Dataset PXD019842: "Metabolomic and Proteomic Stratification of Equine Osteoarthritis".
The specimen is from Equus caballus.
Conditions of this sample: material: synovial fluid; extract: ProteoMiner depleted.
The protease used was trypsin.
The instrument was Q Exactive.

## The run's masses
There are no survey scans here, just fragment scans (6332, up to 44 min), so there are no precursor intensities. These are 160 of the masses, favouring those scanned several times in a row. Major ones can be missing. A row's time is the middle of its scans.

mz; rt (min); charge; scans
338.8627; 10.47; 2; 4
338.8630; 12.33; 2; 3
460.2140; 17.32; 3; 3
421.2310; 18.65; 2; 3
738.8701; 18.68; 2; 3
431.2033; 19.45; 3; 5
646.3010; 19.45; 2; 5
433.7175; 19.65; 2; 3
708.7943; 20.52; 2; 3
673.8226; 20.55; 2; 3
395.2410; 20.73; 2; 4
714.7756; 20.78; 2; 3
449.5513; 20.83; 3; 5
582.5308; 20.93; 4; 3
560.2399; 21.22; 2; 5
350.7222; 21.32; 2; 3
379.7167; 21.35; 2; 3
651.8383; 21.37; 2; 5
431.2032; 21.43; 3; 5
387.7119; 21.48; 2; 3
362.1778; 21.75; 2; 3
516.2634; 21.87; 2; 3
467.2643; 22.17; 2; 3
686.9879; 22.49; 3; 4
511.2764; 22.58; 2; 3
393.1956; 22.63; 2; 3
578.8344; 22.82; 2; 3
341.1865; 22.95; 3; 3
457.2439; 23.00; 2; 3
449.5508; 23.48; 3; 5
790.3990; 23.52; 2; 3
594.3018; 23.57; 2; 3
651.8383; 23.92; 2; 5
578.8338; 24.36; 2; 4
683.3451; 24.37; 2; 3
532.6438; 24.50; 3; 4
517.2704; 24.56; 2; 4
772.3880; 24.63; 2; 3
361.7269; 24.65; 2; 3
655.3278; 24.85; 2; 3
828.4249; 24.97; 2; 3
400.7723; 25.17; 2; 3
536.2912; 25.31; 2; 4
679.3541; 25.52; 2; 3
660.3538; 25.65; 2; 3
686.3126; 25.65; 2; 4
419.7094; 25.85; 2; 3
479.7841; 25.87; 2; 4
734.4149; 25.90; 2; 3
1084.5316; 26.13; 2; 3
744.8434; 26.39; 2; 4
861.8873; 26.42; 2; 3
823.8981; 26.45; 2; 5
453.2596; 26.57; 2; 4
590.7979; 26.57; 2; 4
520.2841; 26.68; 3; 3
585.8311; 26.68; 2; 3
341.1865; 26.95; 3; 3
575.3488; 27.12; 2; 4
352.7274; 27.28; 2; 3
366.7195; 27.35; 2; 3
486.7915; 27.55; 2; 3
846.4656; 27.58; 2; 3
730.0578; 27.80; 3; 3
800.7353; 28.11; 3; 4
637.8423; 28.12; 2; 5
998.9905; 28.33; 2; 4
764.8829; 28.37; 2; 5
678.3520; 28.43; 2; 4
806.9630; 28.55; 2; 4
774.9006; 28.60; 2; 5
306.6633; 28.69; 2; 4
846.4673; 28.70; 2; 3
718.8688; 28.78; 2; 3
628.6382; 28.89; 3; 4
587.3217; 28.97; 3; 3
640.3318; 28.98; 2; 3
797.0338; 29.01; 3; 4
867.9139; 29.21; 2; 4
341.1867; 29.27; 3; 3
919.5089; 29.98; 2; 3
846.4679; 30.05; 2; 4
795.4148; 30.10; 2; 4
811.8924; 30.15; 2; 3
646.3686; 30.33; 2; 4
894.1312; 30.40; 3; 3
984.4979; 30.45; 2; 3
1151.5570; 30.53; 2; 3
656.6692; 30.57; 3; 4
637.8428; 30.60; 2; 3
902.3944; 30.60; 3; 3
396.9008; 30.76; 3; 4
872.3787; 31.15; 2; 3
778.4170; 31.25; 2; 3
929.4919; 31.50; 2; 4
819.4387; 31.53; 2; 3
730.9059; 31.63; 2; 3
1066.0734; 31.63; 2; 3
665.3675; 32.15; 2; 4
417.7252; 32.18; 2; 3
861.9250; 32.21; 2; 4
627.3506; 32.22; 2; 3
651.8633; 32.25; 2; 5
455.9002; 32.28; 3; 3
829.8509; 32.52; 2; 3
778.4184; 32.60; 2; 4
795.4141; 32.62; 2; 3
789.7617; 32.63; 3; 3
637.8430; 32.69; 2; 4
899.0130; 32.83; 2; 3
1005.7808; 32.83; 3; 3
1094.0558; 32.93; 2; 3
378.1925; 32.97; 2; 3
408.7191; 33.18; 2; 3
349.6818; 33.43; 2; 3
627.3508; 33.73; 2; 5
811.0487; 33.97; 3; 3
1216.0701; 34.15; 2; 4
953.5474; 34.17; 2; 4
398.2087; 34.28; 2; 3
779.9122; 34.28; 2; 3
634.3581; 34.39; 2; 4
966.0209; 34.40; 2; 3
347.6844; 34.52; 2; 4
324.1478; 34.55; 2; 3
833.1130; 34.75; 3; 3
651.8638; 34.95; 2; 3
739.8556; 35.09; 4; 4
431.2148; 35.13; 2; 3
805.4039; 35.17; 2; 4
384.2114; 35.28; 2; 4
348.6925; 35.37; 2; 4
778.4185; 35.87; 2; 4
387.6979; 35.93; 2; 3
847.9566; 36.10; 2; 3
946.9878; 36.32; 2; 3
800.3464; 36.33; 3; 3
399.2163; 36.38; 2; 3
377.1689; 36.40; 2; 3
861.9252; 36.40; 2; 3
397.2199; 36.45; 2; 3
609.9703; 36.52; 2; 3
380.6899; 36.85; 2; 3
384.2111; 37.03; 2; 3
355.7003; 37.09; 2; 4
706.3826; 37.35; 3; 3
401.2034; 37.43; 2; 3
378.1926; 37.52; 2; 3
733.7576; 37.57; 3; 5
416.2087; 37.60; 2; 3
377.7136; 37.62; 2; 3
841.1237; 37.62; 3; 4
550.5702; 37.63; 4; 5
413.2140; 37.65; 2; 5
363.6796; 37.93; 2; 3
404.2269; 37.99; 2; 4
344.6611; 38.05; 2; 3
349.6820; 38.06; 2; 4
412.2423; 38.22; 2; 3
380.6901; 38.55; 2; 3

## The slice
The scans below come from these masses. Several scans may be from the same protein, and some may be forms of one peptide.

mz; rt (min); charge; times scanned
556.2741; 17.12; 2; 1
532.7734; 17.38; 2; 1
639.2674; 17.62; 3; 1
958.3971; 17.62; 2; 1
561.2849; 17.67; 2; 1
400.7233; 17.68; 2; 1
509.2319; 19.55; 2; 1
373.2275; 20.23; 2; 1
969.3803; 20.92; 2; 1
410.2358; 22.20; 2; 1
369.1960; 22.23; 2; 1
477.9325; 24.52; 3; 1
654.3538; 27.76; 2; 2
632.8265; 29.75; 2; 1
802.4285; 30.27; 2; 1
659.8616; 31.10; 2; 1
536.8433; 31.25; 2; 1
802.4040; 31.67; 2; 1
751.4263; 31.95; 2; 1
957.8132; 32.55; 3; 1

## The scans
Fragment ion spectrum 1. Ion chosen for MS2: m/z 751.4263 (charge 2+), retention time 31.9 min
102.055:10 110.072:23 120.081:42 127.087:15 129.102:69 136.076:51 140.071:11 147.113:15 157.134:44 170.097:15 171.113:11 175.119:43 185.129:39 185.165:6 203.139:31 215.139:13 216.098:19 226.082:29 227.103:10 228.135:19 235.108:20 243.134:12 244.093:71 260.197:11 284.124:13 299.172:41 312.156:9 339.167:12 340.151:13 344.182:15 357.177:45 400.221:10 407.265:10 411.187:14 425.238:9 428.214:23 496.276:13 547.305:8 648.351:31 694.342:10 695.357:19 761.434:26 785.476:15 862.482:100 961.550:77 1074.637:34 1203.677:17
Proposed sequence: ALNELVTLTC[+57.0215]LVR
P(correct): 99%
Protein: Ig-like domain-containing protein (A0A9L0SDG9)
Peaks accounted for:
immonium E: 102.055
a2: 157.134
y1: 175.119
b2: 185.129
internal TL: 215.139
internal NE-CO: 216.098
internal NE-H2O: 226.082
internal LN: 228.135
internal EL: 243.134
internal NE: 244.093
b3: 299.172
internal LNE-H2O: 339.167
internal LNE: 357.177
a4: 400.221
b4-NH3: 411.187
b4: 428.214
y4: 547.305
y5: 648.351
y6: 761.434
y7: 862.482
y8: 961.550
y9: 1074.637
y10: 1203.677

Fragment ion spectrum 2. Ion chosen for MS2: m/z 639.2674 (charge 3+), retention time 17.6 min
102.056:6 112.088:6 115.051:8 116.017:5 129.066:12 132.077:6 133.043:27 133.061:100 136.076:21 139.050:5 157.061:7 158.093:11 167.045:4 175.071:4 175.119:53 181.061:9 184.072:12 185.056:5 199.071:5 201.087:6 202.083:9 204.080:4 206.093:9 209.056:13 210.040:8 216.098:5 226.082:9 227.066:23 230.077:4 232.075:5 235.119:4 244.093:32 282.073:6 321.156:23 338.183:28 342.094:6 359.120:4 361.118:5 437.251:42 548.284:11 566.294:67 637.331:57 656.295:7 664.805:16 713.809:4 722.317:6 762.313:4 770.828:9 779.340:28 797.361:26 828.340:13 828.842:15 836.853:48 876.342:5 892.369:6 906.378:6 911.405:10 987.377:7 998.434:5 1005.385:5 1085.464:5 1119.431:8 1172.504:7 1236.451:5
Proposed sequence: DQDNDRSSSNC[+57.0215]AEVYR
P(correct): 99%
Protein: Fibrinogen C-terminal domain-containing protein (A0A3Q2GS38)
Peaks accounted for:
immonium E: 102.056
immonium R-NH3: 112.088
immonium C(cam): 133.043
immonium Y: 136.076
internal SS-H2O: 157.061
y1-NH3: 158.093
internal SS: 175.071
y1: 175.119
internal SN-H2O: 184.072
internal AE: 201.087
internal SN: 202.083
internal C[+57.0215]A-CO: 204.080
a2: 216.098
b2-H2O: 226.082
b2-NH3: 227.066
internal DN: 230.077
internal C[+57.0215]A: 232.075
b2: 244.093
y2-NH3: 321.156
y2: 338.183
b3-NH3: 342.094
b3: 359.120
internal C[+57.0215]AE: 361.118
y3: 437.251
y4-H2O: 548.284
y4: 566.294
y5: 637.331
y11-NH3++: 656.295
y11++: 664.805
y12-NH3++: 713.809
y12++: 722.317
y13-NH3++: 770.828
y13++: 779.340
y6: 797.361
y14-NH3++: 828.340
y14-NH3++ iso1: 828.842
y14++: 836.853
y15-NH3++: 892.369
y7: 911.405
b9-H2O: 987.377
y8: 998.434
b9: 1005.385
y9: 1085.464
b10: 1119.431
y10: 1172.504

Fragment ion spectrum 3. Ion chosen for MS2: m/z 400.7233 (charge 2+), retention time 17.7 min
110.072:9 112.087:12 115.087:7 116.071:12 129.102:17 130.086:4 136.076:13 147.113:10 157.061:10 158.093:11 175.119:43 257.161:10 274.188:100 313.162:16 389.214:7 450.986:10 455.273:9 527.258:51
Proposed sequence: no peptide assigned

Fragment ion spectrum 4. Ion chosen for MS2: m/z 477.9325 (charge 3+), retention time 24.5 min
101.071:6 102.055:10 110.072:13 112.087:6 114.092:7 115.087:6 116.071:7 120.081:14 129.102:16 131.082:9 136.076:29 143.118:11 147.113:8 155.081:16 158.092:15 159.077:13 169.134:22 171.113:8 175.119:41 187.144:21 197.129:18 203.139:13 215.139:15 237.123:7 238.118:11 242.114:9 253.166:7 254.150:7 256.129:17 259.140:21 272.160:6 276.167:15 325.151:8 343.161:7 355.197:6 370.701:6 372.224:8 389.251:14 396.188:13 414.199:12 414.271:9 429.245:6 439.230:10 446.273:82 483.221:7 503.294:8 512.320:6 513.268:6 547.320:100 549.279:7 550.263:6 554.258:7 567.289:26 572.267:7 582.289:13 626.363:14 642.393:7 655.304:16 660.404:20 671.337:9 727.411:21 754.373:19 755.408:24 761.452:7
Proposed sequence: VPGTSASATLTGLTR
P(correct): 99%
Protein: Fibronectin (FN1, Q28377)
Peaks accounted for:
immonium R-NH3: 112.087
internal GT-CO: 131.082
internal GL-CO: 143.118
internal PG: 155.081
y1-NH3: 158.092
internal GT: 159.077
a2: 169.134
internal GL: 171.113
y1: 175.119
internal TL-CO: 187.144
b2: 197.129
internal TL: 215.139
internal PGT-H2O: 238.118
b3: 254.150
internal PGT: 256.129
y2-NH3: 259.140
internal LTG: 272.160
y2: 276.167
internal PGTS: 343.161
b4: 355.197
y3-NH3: 372.224
y3: 389.251
internal PGTSA: 414.199
y4-NH3: 429.245
y4: 446.273
b6: 513.268
y5: 547.320
b7-H2O: 582.289
y6-H2O: 642.393
y6: 660.404
b8: 671.337
b9-H2O: 754.373
y7: 761.452

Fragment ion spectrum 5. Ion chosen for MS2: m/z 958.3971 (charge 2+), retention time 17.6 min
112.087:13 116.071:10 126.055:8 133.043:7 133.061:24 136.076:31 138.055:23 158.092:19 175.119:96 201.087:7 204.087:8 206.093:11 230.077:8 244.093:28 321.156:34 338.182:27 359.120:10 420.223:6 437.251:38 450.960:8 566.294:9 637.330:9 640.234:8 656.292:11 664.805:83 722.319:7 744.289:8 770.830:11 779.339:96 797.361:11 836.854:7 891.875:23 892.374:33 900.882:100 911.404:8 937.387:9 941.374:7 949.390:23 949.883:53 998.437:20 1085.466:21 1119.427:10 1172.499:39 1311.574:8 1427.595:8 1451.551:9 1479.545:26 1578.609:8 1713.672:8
Same neutral mass as scan 2, in a different charge state and at about the same time. The peaks in common include scan 2's y7, y8, y9, y10, y11++, y12++, y13++ and y14++.
Proposed sequence: DQDNDRSSSNC[+57.0215]AEVYR
P(correct): 99%
Protein: Fibrinogen C-terminal domain-containing protein (A0A3Q2GS38)
Peaks accounted for:
immonium R-NH3: 112.087
immonium C(cam): 133.043
immonium Y: 136.076
y1-NH3: 158.092
y1: 175.119
internal AE: 201.087
internal DN: 230.077
b2: 244.093
y2-NH3: 321.156
y2: 338.182
b3: 359.120
y3-NH3: 420.223
y3: 437.251
y4: 566.294
y5: 637.330
b11++: 640.234
y11-NH3++: 656.292
y11++: 664.805
y12++: 722.319
b6: 744.289
y13-NH3++: 770.830
y13++: 779.339
y6: 797.361
y14++: 836.854
y15-H2O++: 891.875
y15-NH3++: 892.374
y15++: 900.882
y7: 911.404
precursor-H2O++: 949.390
precursor-NH3++: 949.883
y8: 998.437
y9: 1085.466
b10: 1119.427
y10: 1172.499
y11-NH3: 1311.574
a13: 1451.551
b13: 1479.545
b14: 1578.609

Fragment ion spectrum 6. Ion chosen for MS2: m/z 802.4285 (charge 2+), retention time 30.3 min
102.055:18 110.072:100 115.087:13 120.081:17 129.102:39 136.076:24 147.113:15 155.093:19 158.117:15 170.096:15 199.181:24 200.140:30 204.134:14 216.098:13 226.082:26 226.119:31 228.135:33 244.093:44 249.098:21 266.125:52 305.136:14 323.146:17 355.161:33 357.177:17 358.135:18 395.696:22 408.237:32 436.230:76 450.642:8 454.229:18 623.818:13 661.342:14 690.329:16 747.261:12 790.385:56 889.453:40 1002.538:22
Proposed sequence: HQGLPQEVLNENLL
P(correct): 99%
Protein: Alpha-S1-casein (CSN1S1, P02662, Bos taurus), a common contaminant
Peaks accounted for:
immonium E: 102.055
immonium H: 110.072
internal LN-CO: 200.140
internal NE-CO: 216.098
internal NE-H2O: 226.082
internal PQ: 226.119
internal LN: 228.135
internal NE: 244.093
b2-NH3: 249.098
b2: 266.125
b3-H2O: 305.136
b3: 323.146
internal PQE: 355.161
internal QEV: 357.177
internal NEN: 358.135
b7++: 395.696
a4: 408.237
b4: 436.230
internal PQEV: 454.229
b6: 661.342
b7: 790.385
b8: 889.453
b9: 1002.538

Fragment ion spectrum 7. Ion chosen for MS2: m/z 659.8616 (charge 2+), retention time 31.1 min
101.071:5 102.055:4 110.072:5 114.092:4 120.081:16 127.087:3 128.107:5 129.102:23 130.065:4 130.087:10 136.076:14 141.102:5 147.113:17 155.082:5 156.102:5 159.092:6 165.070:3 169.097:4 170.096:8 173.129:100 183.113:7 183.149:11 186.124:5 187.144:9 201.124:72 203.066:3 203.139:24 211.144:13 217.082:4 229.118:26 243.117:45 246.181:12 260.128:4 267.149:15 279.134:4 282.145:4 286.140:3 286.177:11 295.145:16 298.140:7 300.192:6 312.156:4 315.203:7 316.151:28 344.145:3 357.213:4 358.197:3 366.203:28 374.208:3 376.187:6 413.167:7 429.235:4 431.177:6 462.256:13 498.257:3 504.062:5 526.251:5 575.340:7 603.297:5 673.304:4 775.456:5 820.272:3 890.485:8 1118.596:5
Proposed sequence: SLDLDSIISEVK
P(correct): 99%
Protein: Keratin 79 (KRT79, F6XWG3) (or a close relative)
Peaks accounted for:
immonium E: 102.055
y1-H2O: 129.102
y1-NH3: 130.087
y1: 147.113
a2: 173.129
b2-H2O: 183.113
b2: 201.124
internal DS: 203.066
internal SE: 217.082
internal LD: 229.118
y2: 246.181
b3-H2O: 298.140
b3: 316.151
internal DLD: 344.145
y3-H2O: 357.213
y3-NH3: 358.197
b4: 429.235
internal DLDS: 431.177
y4: 462.256
b5-H2O: 526.251
y5: 575.340
y7: 775.456
y8: 890.485
y10: 1118.596

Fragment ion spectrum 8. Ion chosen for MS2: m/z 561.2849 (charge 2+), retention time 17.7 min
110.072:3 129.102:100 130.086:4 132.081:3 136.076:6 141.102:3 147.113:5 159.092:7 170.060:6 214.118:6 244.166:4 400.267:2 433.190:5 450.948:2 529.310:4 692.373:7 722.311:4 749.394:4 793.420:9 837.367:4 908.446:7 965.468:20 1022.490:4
Proposed sequence: [+57.0215]-VGDTYERPK
P(correct): 75%
Other contenders: another sequence or form - 25%
Protein: Fibronectin (FN1, Q28377), if the peptide is right
Peaks accounted for:
a1: 129.102
y1-NH3: 130.086
immonium Y: 136.076
y1: 147.113
b2: 214.118
y2: 244.166
y3: 400.267
y4: 529.310
y5: 692.373
y6: 793.420
y7: 908.446
y8: 965.468

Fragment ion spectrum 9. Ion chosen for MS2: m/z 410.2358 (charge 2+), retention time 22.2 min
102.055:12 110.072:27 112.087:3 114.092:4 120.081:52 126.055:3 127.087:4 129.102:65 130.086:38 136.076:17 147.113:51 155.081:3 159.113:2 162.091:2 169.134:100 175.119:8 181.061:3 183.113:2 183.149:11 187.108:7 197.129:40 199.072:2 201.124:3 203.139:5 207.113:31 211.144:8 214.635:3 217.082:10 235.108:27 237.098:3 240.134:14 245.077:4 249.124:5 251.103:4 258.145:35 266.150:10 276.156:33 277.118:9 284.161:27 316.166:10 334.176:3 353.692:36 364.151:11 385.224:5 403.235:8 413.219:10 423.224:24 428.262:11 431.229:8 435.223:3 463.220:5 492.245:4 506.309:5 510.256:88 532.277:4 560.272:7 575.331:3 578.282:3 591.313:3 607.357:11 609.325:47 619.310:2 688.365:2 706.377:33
Proposed sequence: IPVSFEK
P(correct): 99%
Protein: Apolipoprotein D (APOD, A0A9L0SZP4)
Peaks accounted for:
immonium E: 102.055
immonium F: 120.081
y1-H2O: 129.102
y1-NH3: 130.086
y1: 147.113
internal VS-CO: 159.113
internal PV-CO: 169.134
a2: 183.149
internal VS: 187.108
internal PV: 197.129
internal SF-CO: 207.113
b2: 211.144
internal SF: 235.108
internal FE-CO: 249.124
y2-H2O: 258.145
internal PVS-H2O: 266.150
y2: 276.156
internal FE: 277.118
internal PVS: 284.161
internal VSF-H2O: 316.166
internal VSF: 334.176
y6++: 353.692
internal SFE: 364.151
y3: 423.224
internal PVSF: 431.229
internal VSFE: 463.220
y4-H2O: 492.245
y4: 510.256
internal PVSFE: 560.272
y5-H2O: 591.313
y5: 609.325
y6-H2O: 688.365
y6: 706.377

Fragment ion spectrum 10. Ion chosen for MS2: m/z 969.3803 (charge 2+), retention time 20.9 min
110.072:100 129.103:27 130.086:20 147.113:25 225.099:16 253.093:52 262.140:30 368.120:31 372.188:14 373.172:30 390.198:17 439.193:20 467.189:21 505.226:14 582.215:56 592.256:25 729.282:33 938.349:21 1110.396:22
Proposed sequence: DVDHDFVGDAC[+57.0215]DSDQDK
P(correct): 99%
Protein: Cartilage oligomeric matrix protein (COMP, F6U3D3)
Peaks accounted for:
immonium H: 110.072
y1-H2O: 129.103
y1-NH3: 130.086
y1: 147.113
internal DH-CO: 225.099
internal DH: 253.093
y2: 262.140
internal DHD: 368.120
y3-H2O: 372.188
y3-NH3: 373.172
y3: 390.198
a4: 439.193
b4: 467.189
y4: 505.226
b5: 582.215
y5: 592.256
b6: 729.282
y8: 938.349
y10: 1110.396

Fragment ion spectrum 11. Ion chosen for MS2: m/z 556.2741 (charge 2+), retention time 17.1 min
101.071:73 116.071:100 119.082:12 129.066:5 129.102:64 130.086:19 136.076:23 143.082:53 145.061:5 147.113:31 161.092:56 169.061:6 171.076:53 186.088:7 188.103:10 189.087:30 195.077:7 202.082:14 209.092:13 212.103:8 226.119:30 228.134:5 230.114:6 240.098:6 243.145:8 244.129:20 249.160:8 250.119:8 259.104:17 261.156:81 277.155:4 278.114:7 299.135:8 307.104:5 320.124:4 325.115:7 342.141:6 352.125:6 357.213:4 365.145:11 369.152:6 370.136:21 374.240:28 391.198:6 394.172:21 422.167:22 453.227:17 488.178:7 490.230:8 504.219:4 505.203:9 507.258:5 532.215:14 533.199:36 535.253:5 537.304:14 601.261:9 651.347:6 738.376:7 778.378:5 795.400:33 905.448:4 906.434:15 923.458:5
Proposed sequence: STQGSNYINK
P(correct): 99%
Protein: Clusterin (CLU, Q29482)
Peaks accounted for:
immonium Q: 101.071
y1-H2O: 129.102
y1-NH3: 130.086
immonium Y: 136.076
internal GS: 145.061
y1: 147.113
a2: 161.092
b2-H2O: 171.076
internal QG: 186.088
b2: 189.087
internal SN: 202.082
internal TQ-H2O: 212.103
internal IN: 228.134
internal TQ: 230.114
y2-H2O: 243.145
y2-NH3: 244.129
internal YI-CO: 249.160
internal NY-CO: 250.119
internal GSN: 259.104
y2: 261.156
internal YI: 277.155
internal NY: 278.114
b3-H2O: 299.135
y3-NH3: 357.213
internal SNY: 365.145
y3: 374.240
internal NYI: 391.198
internal GSNY: 422.167
y8-H2O++: 453.227
y4: 537.304
y5: 651.347
y6: 738.376
y7-NH3: 778.378
y7: 795.400
y8-H2O: 905.448
y8-NH3: 906.434
y8: 923.458

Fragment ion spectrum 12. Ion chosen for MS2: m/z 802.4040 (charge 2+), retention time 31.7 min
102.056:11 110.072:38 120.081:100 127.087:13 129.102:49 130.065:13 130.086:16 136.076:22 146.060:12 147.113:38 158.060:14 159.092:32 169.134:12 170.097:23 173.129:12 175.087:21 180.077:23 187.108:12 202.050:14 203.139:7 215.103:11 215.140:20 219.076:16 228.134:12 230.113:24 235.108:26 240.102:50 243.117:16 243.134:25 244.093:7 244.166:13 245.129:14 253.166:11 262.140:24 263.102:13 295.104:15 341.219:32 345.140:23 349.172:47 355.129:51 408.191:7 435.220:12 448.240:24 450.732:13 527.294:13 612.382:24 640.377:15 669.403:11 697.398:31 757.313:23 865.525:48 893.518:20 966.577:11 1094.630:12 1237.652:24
Proposed sequence: no peptide assigned

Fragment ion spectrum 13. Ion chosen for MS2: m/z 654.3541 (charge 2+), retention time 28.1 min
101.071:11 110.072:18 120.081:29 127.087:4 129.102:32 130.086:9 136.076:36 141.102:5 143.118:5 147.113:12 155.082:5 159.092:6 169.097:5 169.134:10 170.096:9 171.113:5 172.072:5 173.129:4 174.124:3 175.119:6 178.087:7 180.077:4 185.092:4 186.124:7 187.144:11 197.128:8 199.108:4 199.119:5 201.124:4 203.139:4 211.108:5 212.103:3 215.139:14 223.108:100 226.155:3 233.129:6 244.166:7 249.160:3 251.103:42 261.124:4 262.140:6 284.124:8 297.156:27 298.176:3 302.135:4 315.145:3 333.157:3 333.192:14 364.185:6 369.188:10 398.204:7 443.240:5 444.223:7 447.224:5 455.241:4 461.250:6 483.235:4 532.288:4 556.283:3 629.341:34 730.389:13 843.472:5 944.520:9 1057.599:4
Proposed sequence: no reliable match

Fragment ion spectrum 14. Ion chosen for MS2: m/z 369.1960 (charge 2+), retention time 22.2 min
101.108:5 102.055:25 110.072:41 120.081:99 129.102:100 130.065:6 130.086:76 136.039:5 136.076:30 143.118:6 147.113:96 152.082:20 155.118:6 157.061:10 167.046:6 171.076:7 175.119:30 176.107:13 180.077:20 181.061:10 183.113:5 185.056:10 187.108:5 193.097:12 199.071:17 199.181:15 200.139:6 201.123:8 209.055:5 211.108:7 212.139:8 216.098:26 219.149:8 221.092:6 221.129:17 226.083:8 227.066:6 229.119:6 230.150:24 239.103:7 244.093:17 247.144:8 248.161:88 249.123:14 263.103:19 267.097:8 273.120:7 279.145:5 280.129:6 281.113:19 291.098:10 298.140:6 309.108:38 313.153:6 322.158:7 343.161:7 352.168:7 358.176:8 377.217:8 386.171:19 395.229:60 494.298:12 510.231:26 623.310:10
Proposed sequence: no reliable match

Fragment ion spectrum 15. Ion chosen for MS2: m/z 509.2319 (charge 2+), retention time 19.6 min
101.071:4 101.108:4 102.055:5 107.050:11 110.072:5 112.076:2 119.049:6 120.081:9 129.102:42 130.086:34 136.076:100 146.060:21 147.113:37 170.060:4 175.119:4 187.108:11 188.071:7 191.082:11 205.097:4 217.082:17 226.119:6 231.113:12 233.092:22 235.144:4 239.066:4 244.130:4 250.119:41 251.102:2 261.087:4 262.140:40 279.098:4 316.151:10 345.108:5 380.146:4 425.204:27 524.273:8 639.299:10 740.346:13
Proposed sequence: NYTDVYDK
P(correct): 99%
Protein: Guanine deaminase (GDA, A0A9L0RZV4)
Peaks accounted for:
immonium K: 101.108
y1-H2O: 129.102
y1-NH3: 130.086
immonium Y: 136.076
y1: 147.113
internal TD: 217.082
y2-H2O: 244.130
a2: 250.119
internal YD-CO: 251.102
b2-NH3: 261.087
y2: 262.140
internal YD: 279.098
internal TDV: 316.151
internal YTD: 380.146
y3: 425.204
y4: 524.273
y5: 639.299
y6: 740.346

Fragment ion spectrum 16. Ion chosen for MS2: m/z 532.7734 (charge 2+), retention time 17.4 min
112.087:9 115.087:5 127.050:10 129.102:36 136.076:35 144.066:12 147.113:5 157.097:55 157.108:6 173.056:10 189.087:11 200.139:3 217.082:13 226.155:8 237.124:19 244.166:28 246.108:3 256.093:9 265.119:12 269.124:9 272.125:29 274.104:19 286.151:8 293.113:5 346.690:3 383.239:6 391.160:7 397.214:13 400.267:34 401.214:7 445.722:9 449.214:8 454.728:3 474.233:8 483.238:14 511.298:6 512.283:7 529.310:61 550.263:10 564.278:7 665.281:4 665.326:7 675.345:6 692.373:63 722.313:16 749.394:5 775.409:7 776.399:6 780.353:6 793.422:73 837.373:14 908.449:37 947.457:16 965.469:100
Proposed sequence: VGDTYERPK
P(correct): 99%
Protein: Fibronectin (FN1, Q28377)
Peaks accounted for:
immonium R-NH3: 112.087
a2: 129.102
immonium Y: 136.076
y1: 147.113
b2: 157.097
internal GD: 173.056
internal DT-CO: 189.087
internal DT: 217.082
y2-H2O: 226.155
internal TY-CO: 237.124
y2: 244.166
internal GDT-H2O: 256.093
internal TY: 265.119
b3: 272.125
internal GDT: 274.104
internal ER: 286.151
internal YE: 293.113
y5++: 346.690
y3-NH3: 383.239
y6++: 397.214
y3: 400.267
y7-H2O++: 445.722
internal YER: 449.214
y7++: 454.728
y8-H2O++: 474.233
y8++: 483.238
y4-H2O: 511.298
y4-NH3: 512.283
y4: 529.310
internal TYER: 550.263
b6: 665.281
y5-NH3: 675.345
y5: 692.373
y6-H2O: 775.409
y6-NH3: 776.399
y6: 793.422
y7: 908.449
y8-H2O: 947.457
y8: 965.469

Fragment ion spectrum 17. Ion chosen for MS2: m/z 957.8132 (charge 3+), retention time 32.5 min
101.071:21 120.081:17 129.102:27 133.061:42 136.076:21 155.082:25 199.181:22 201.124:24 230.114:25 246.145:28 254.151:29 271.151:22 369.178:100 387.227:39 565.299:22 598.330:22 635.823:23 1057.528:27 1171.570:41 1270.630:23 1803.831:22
Proposed sequence: DLRNVSTGDVNVEMNAAP[+15.9949]GVDLTQLLN
P(correct): 45%
Other contenders: DLRNVSTGDVNVEM[+15.9949]NAAPGVDLTQLLN - 10%; another sequence or form - 45%
The fragments leave the site open.
Protein: Keratin, type I cytoskeletal 10 (KRT10, P13645, Homo sapiens) (or a close relative), a common contaminant, if the peptide is right
Peaks accounted for, taking the likeliest candidate:
immonium Q: 101.071
y1: 133.061
a2: 201.124
y2: 246.145
b5: 598.330
b12++: 635.823
b10: 1057.528
b11: 1171.570
b12: 1270.630

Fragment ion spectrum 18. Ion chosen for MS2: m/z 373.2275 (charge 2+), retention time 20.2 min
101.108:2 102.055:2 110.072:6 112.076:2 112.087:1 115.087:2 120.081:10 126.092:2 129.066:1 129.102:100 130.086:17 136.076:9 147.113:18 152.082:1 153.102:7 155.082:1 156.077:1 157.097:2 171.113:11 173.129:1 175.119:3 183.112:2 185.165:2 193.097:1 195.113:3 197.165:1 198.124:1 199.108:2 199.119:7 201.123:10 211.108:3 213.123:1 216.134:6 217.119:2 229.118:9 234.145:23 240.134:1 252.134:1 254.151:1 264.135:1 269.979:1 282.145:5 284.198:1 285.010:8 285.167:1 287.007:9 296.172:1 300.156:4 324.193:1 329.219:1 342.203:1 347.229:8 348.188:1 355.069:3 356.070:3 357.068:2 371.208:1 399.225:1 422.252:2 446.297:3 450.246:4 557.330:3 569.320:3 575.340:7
Proposed sequence: IGLDLSK
P(correct): 30%
Other contenders: LGLDLSK - 30%; LGIDLSK - 30%
I/L variants: identical fragment masses.
Protein: Hypermethylated in cancer 2 protein (HIC2, F6PW69)
Peaks accounted for, taking the likeliest candidate:
immonium K: 101.108
y1-H2O: 129.102
y1-NH3: 130.086
y1: 147.113
b2-H2O: 153.102
b2: 171.113
y2-H2O: 216.134
y2-NH3: 217.119
y2: 234.145
b3: 284.198
y3-H2O: 329.219
internal LDL: 342.203
y3: 347.229
b4: 399.225
y5-H2O: 557.330
y5: 575.340

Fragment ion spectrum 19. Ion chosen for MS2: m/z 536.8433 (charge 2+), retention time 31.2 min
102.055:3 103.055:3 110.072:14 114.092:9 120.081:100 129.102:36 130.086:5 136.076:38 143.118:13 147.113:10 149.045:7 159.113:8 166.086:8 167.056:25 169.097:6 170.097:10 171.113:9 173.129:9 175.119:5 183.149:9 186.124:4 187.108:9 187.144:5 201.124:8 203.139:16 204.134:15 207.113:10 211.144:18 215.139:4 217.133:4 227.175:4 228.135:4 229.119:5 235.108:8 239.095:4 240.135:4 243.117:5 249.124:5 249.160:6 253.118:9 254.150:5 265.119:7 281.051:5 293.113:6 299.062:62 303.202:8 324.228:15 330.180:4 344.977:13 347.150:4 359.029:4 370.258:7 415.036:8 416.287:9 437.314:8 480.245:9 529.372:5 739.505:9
Proposed sequence: VSFPLILVGK
P(correct): 99%
Protein: Apolipoprotein B (APOB, A0A3Q2HRX3)
Peaks accounted for:
immonium F: 120.081
y1-H2O: 129.102
y1-NH3: 130.086
y1: 147.113
a2: 159.113
b2-H2O: 169.097
y2-H2O: 186.124
b2: 187.108
y2: 204.134
y3: 303.202
internal PLI: 324.228
y7++: 370.258
y4: 416.287
internal PLIL: 437.314
y5: 529.372
y7: 739.505

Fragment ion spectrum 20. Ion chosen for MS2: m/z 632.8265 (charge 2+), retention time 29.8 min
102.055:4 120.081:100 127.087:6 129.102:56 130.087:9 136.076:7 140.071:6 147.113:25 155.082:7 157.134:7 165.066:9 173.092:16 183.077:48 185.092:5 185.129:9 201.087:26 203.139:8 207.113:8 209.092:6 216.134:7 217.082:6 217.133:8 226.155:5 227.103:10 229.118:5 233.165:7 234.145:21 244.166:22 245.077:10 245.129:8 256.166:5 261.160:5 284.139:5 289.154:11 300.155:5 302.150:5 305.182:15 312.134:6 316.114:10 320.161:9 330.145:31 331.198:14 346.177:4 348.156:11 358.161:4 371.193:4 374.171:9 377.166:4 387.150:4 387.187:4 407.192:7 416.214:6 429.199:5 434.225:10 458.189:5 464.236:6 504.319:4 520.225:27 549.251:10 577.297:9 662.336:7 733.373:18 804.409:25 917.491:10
Proposed sequence: SM[+15.9949]LLAAQQVC[+57.0215]K
P(correct): 98%
Protein: Transcription factor AP-2 gamma (TFAP2C, A0A3Q2IAY0)
Peaks accounted for:
y1-H2O: 129.102
y1-NH3: 130.087
y1: 147.113
a3: 320.161
b3-H2O: 330.145
b3: 348.156
y5: 662.336
y6: 733.373
y7: 804.409
y8: 917.491

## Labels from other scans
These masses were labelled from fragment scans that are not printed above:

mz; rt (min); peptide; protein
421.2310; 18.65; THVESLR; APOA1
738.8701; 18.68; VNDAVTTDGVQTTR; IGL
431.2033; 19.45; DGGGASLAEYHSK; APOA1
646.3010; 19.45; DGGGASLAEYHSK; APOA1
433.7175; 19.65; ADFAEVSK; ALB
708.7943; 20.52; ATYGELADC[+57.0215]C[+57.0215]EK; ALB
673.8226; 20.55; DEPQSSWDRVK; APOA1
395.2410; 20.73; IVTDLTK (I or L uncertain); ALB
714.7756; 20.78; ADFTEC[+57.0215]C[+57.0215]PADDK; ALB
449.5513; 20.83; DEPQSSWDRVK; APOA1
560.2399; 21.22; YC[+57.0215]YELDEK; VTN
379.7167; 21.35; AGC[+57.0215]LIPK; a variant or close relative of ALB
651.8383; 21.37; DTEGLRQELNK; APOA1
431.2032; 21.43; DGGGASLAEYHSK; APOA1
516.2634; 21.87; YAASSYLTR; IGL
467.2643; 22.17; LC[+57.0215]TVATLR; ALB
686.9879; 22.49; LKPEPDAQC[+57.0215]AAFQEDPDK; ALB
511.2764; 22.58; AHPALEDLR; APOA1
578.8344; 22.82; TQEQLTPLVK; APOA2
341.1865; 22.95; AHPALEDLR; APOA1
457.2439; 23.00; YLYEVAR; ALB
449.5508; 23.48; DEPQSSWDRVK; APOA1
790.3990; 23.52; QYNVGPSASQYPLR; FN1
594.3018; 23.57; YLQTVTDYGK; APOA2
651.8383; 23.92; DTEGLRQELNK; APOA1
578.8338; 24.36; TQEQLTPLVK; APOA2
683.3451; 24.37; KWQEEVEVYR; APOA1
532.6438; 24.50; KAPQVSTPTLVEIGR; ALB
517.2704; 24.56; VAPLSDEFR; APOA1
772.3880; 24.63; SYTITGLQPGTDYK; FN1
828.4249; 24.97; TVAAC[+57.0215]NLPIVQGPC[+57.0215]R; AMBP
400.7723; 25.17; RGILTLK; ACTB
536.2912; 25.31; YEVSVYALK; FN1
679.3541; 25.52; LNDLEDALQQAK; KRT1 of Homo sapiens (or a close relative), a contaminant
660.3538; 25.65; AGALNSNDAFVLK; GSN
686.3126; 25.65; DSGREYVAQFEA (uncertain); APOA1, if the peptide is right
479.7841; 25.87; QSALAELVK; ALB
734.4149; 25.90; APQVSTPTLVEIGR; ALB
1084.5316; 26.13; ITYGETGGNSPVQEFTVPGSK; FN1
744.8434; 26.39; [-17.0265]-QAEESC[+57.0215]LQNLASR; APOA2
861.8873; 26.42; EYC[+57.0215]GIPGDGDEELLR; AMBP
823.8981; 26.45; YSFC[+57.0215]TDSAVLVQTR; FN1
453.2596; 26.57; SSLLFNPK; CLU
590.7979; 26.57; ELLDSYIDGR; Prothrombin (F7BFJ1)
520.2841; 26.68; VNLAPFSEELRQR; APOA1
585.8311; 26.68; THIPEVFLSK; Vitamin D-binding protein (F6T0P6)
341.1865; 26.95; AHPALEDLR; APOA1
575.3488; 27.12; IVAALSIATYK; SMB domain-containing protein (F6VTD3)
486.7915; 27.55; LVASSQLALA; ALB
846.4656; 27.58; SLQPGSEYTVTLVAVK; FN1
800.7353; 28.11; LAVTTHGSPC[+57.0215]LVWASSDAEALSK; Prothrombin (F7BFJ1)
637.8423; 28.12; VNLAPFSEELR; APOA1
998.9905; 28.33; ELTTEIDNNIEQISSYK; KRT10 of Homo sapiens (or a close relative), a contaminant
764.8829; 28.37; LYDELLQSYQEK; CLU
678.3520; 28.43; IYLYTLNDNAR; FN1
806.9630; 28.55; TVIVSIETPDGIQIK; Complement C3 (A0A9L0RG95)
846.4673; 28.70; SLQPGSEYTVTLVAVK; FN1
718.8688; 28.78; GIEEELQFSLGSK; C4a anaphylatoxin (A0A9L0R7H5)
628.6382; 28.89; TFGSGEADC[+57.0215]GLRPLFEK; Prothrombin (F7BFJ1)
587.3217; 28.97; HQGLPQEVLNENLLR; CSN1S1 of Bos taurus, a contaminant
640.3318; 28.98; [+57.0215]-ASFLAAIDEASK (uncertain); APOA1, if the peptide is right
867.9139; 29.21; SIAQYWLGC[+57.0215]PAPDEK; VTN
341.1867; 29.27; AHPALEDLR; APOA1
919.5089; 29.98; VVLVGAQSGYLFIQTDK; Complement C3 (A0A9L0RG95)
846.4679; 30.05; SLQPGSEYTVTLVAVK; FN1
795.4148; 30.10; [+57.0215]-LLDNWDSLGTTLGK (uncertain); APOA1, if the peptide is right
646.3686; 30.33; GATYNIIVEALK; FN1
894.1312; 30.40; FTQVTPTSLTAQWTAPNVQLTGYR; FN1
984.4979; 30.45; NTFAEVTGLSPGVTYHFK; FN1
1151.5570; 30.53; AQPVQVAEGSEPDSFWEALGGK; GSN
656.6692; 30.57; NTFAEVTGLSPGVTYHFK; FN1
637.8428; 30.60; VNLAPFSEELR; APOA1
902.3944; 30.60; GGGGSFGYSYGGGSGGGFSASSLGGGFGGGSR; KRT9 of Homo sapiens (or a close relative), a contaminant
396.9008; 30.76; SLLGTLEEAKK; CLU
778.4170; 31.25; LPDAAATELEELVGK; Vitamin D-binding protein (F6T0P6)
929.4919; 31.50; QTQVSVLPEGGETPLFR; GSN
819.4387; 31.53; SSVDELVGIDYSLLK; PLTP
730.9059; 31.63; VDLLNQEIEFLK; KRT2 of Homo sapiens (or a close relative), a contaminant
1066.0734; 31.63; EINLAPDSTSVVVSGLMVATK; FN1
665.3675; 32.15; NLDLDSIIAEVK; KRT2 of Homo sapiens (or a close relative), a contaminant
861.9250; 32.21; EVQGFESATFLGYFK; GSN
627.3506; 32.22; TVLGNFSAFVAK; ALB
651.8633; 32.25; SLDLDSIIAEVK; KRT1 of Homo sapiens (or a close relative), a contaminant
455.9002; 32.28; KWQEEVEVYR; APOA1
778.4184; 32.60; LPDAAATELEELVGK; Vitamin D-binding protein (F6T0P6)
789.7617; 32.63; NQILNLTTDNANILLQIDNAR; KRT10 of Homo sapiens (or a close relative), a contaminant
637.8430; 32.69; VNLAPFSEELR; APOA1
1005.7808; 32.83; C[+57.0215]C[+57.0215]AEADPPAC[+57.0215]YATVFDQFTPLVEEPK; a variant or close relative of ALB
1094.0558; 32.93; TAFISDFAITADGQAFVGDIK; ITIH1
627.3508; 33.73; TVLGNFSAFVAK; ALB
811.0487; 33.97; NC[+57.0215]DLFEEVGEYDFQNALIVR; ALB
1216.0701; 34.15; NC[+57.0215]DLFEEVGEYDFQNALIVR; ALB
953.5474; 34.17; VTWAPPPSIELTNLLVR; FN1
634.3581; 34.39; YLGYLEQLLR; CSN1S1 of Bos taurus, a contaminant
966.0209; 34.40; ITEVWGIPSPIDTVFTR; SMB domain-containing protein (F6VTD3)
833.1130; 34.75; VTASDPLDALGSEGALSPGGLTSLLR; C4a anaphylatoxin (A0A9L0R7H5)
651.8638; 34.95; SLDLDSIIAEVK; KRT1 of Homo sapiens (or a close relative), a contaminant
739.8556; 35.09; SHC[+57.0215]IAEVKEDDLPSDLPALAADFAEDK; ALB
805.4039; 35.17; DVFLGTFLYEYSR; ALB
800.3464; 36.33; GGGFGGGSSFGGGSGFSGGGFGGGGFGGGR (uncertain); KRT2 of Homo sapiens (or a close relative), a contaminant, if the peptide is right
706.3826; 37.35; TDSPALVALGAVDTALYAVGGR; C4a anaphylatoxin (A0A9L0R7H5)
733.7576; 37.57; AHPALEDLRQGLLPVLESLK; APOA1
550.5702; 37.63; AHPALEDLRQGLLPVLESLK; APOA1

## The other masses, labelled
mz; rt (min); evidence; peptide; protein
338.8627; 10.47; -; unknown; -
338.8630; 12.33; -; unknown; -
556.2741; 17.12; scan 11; STQGSNYINK; CLU
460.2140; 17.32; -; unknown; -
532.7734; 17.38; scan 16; VGDTYERPK; FN1
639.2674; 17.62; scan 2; DQDNDRSSSNC[+57.0215]AEVYR; Fibrinogen C-terminal domain-containing protein (A0A3Q2GS38)
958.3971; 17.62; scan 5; DQDNDRSSSNC[+57.0215]AEVYR; Fibrinogen C-terminal domain-containing protein (A0A3Q2GS38)
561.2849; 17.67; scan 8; [+57.0215]-VGDTYERPK (uncertain); FN1, if the peptide is right
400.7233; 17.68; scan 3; unknown; -
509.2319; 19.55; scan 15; NYTDVYDK; GDA
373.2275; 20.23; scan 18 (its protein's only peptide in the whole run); IGLDLSK (I or L uncertain); HIC2 (rests on one peptide)
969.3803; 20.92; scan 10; DVDHDFVGDAC[+57.0215]DSDQDK; COMP
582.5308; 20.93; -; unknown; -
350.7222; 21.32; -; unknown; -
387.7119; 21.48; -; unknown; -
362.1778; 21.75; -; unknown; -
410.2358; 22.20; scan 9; IPVSFEK; APOD
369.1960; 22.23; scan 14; unknown; -
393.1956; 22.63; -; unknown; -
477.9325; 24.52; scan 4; VPGTSASATLTGLTR; FN1
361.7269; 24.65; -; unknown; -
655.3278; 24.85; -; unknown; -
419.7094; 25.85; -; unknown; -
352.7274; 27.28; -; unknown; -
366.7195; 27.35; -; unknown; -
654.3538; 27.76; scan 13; unknown; -
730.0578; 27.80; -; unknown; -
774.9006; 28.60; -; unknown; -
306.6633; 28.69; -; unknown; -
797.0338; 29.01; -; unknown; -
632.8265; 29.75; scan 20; SM[+15.9949]LLAAQQVC[+57.0215]K; TFAP2C
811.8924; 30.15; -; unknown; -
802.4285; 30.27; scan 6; HQGLPQEVLNENLL; CSN1S1 of Bos taurus, a contaminant
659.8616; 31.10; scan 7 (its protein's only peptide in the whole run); SLDLDSIISEVK; KRT79 (or a close relative) (rests on one peptide)
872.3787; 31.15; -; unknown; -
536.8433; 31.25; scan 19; VSFPLILVGK; APOB
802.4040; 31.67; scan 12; unknown; -
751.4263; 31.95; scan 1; ALNELVTLTC[+57.0215]LVR; Ig-like domain-containing protein (A0A9L0SDG9)
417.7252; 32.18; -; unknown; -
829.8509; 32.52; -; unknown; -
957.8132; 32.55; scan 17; DLRNVSTGDVNVEMNAAP[+15.9949]GVDLTQLLN (only a guess); KRT10 of Homo sapiens (or a close relative), a contaminant, if the peptide is right
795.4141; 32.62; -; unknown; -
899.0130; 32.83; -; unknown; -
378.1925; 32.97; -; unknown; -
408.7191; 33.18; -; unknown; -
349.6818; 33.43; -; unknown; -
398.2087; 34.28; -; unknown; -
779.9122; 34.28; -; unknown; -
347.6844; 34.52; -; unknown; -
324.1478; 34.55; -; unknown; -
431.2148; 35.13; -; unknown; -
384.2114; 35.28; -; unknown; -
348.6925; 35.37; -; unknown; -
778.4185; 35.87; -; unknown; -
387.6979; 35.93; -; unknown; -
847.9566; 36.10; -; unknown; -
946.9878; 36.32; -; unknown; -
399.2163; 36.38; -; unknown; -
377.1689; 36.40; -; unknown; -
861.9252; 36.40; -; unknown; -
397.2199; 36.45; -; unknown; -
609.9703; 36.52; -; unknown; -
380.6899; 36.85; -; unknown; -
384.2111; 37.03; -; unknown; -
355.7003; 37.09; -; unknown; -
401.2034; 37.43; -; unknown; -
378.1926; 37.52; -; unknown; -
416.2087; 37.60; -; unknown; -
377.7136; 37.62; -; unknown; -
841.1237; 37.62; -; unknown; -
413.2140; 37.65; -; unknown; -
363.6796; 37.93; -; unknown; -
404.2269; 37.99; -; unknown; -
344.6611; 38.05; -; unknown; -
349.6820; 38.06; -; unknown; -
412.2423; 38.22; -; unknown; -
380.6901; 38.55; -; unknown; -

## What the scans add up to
- Scans 4 and 16: 2 peptides of Fibronectin (FN1, Q28377). These scans cover residues 108-116 and 2241-2255 of its 2477 residues. Scan 8 may belong here too.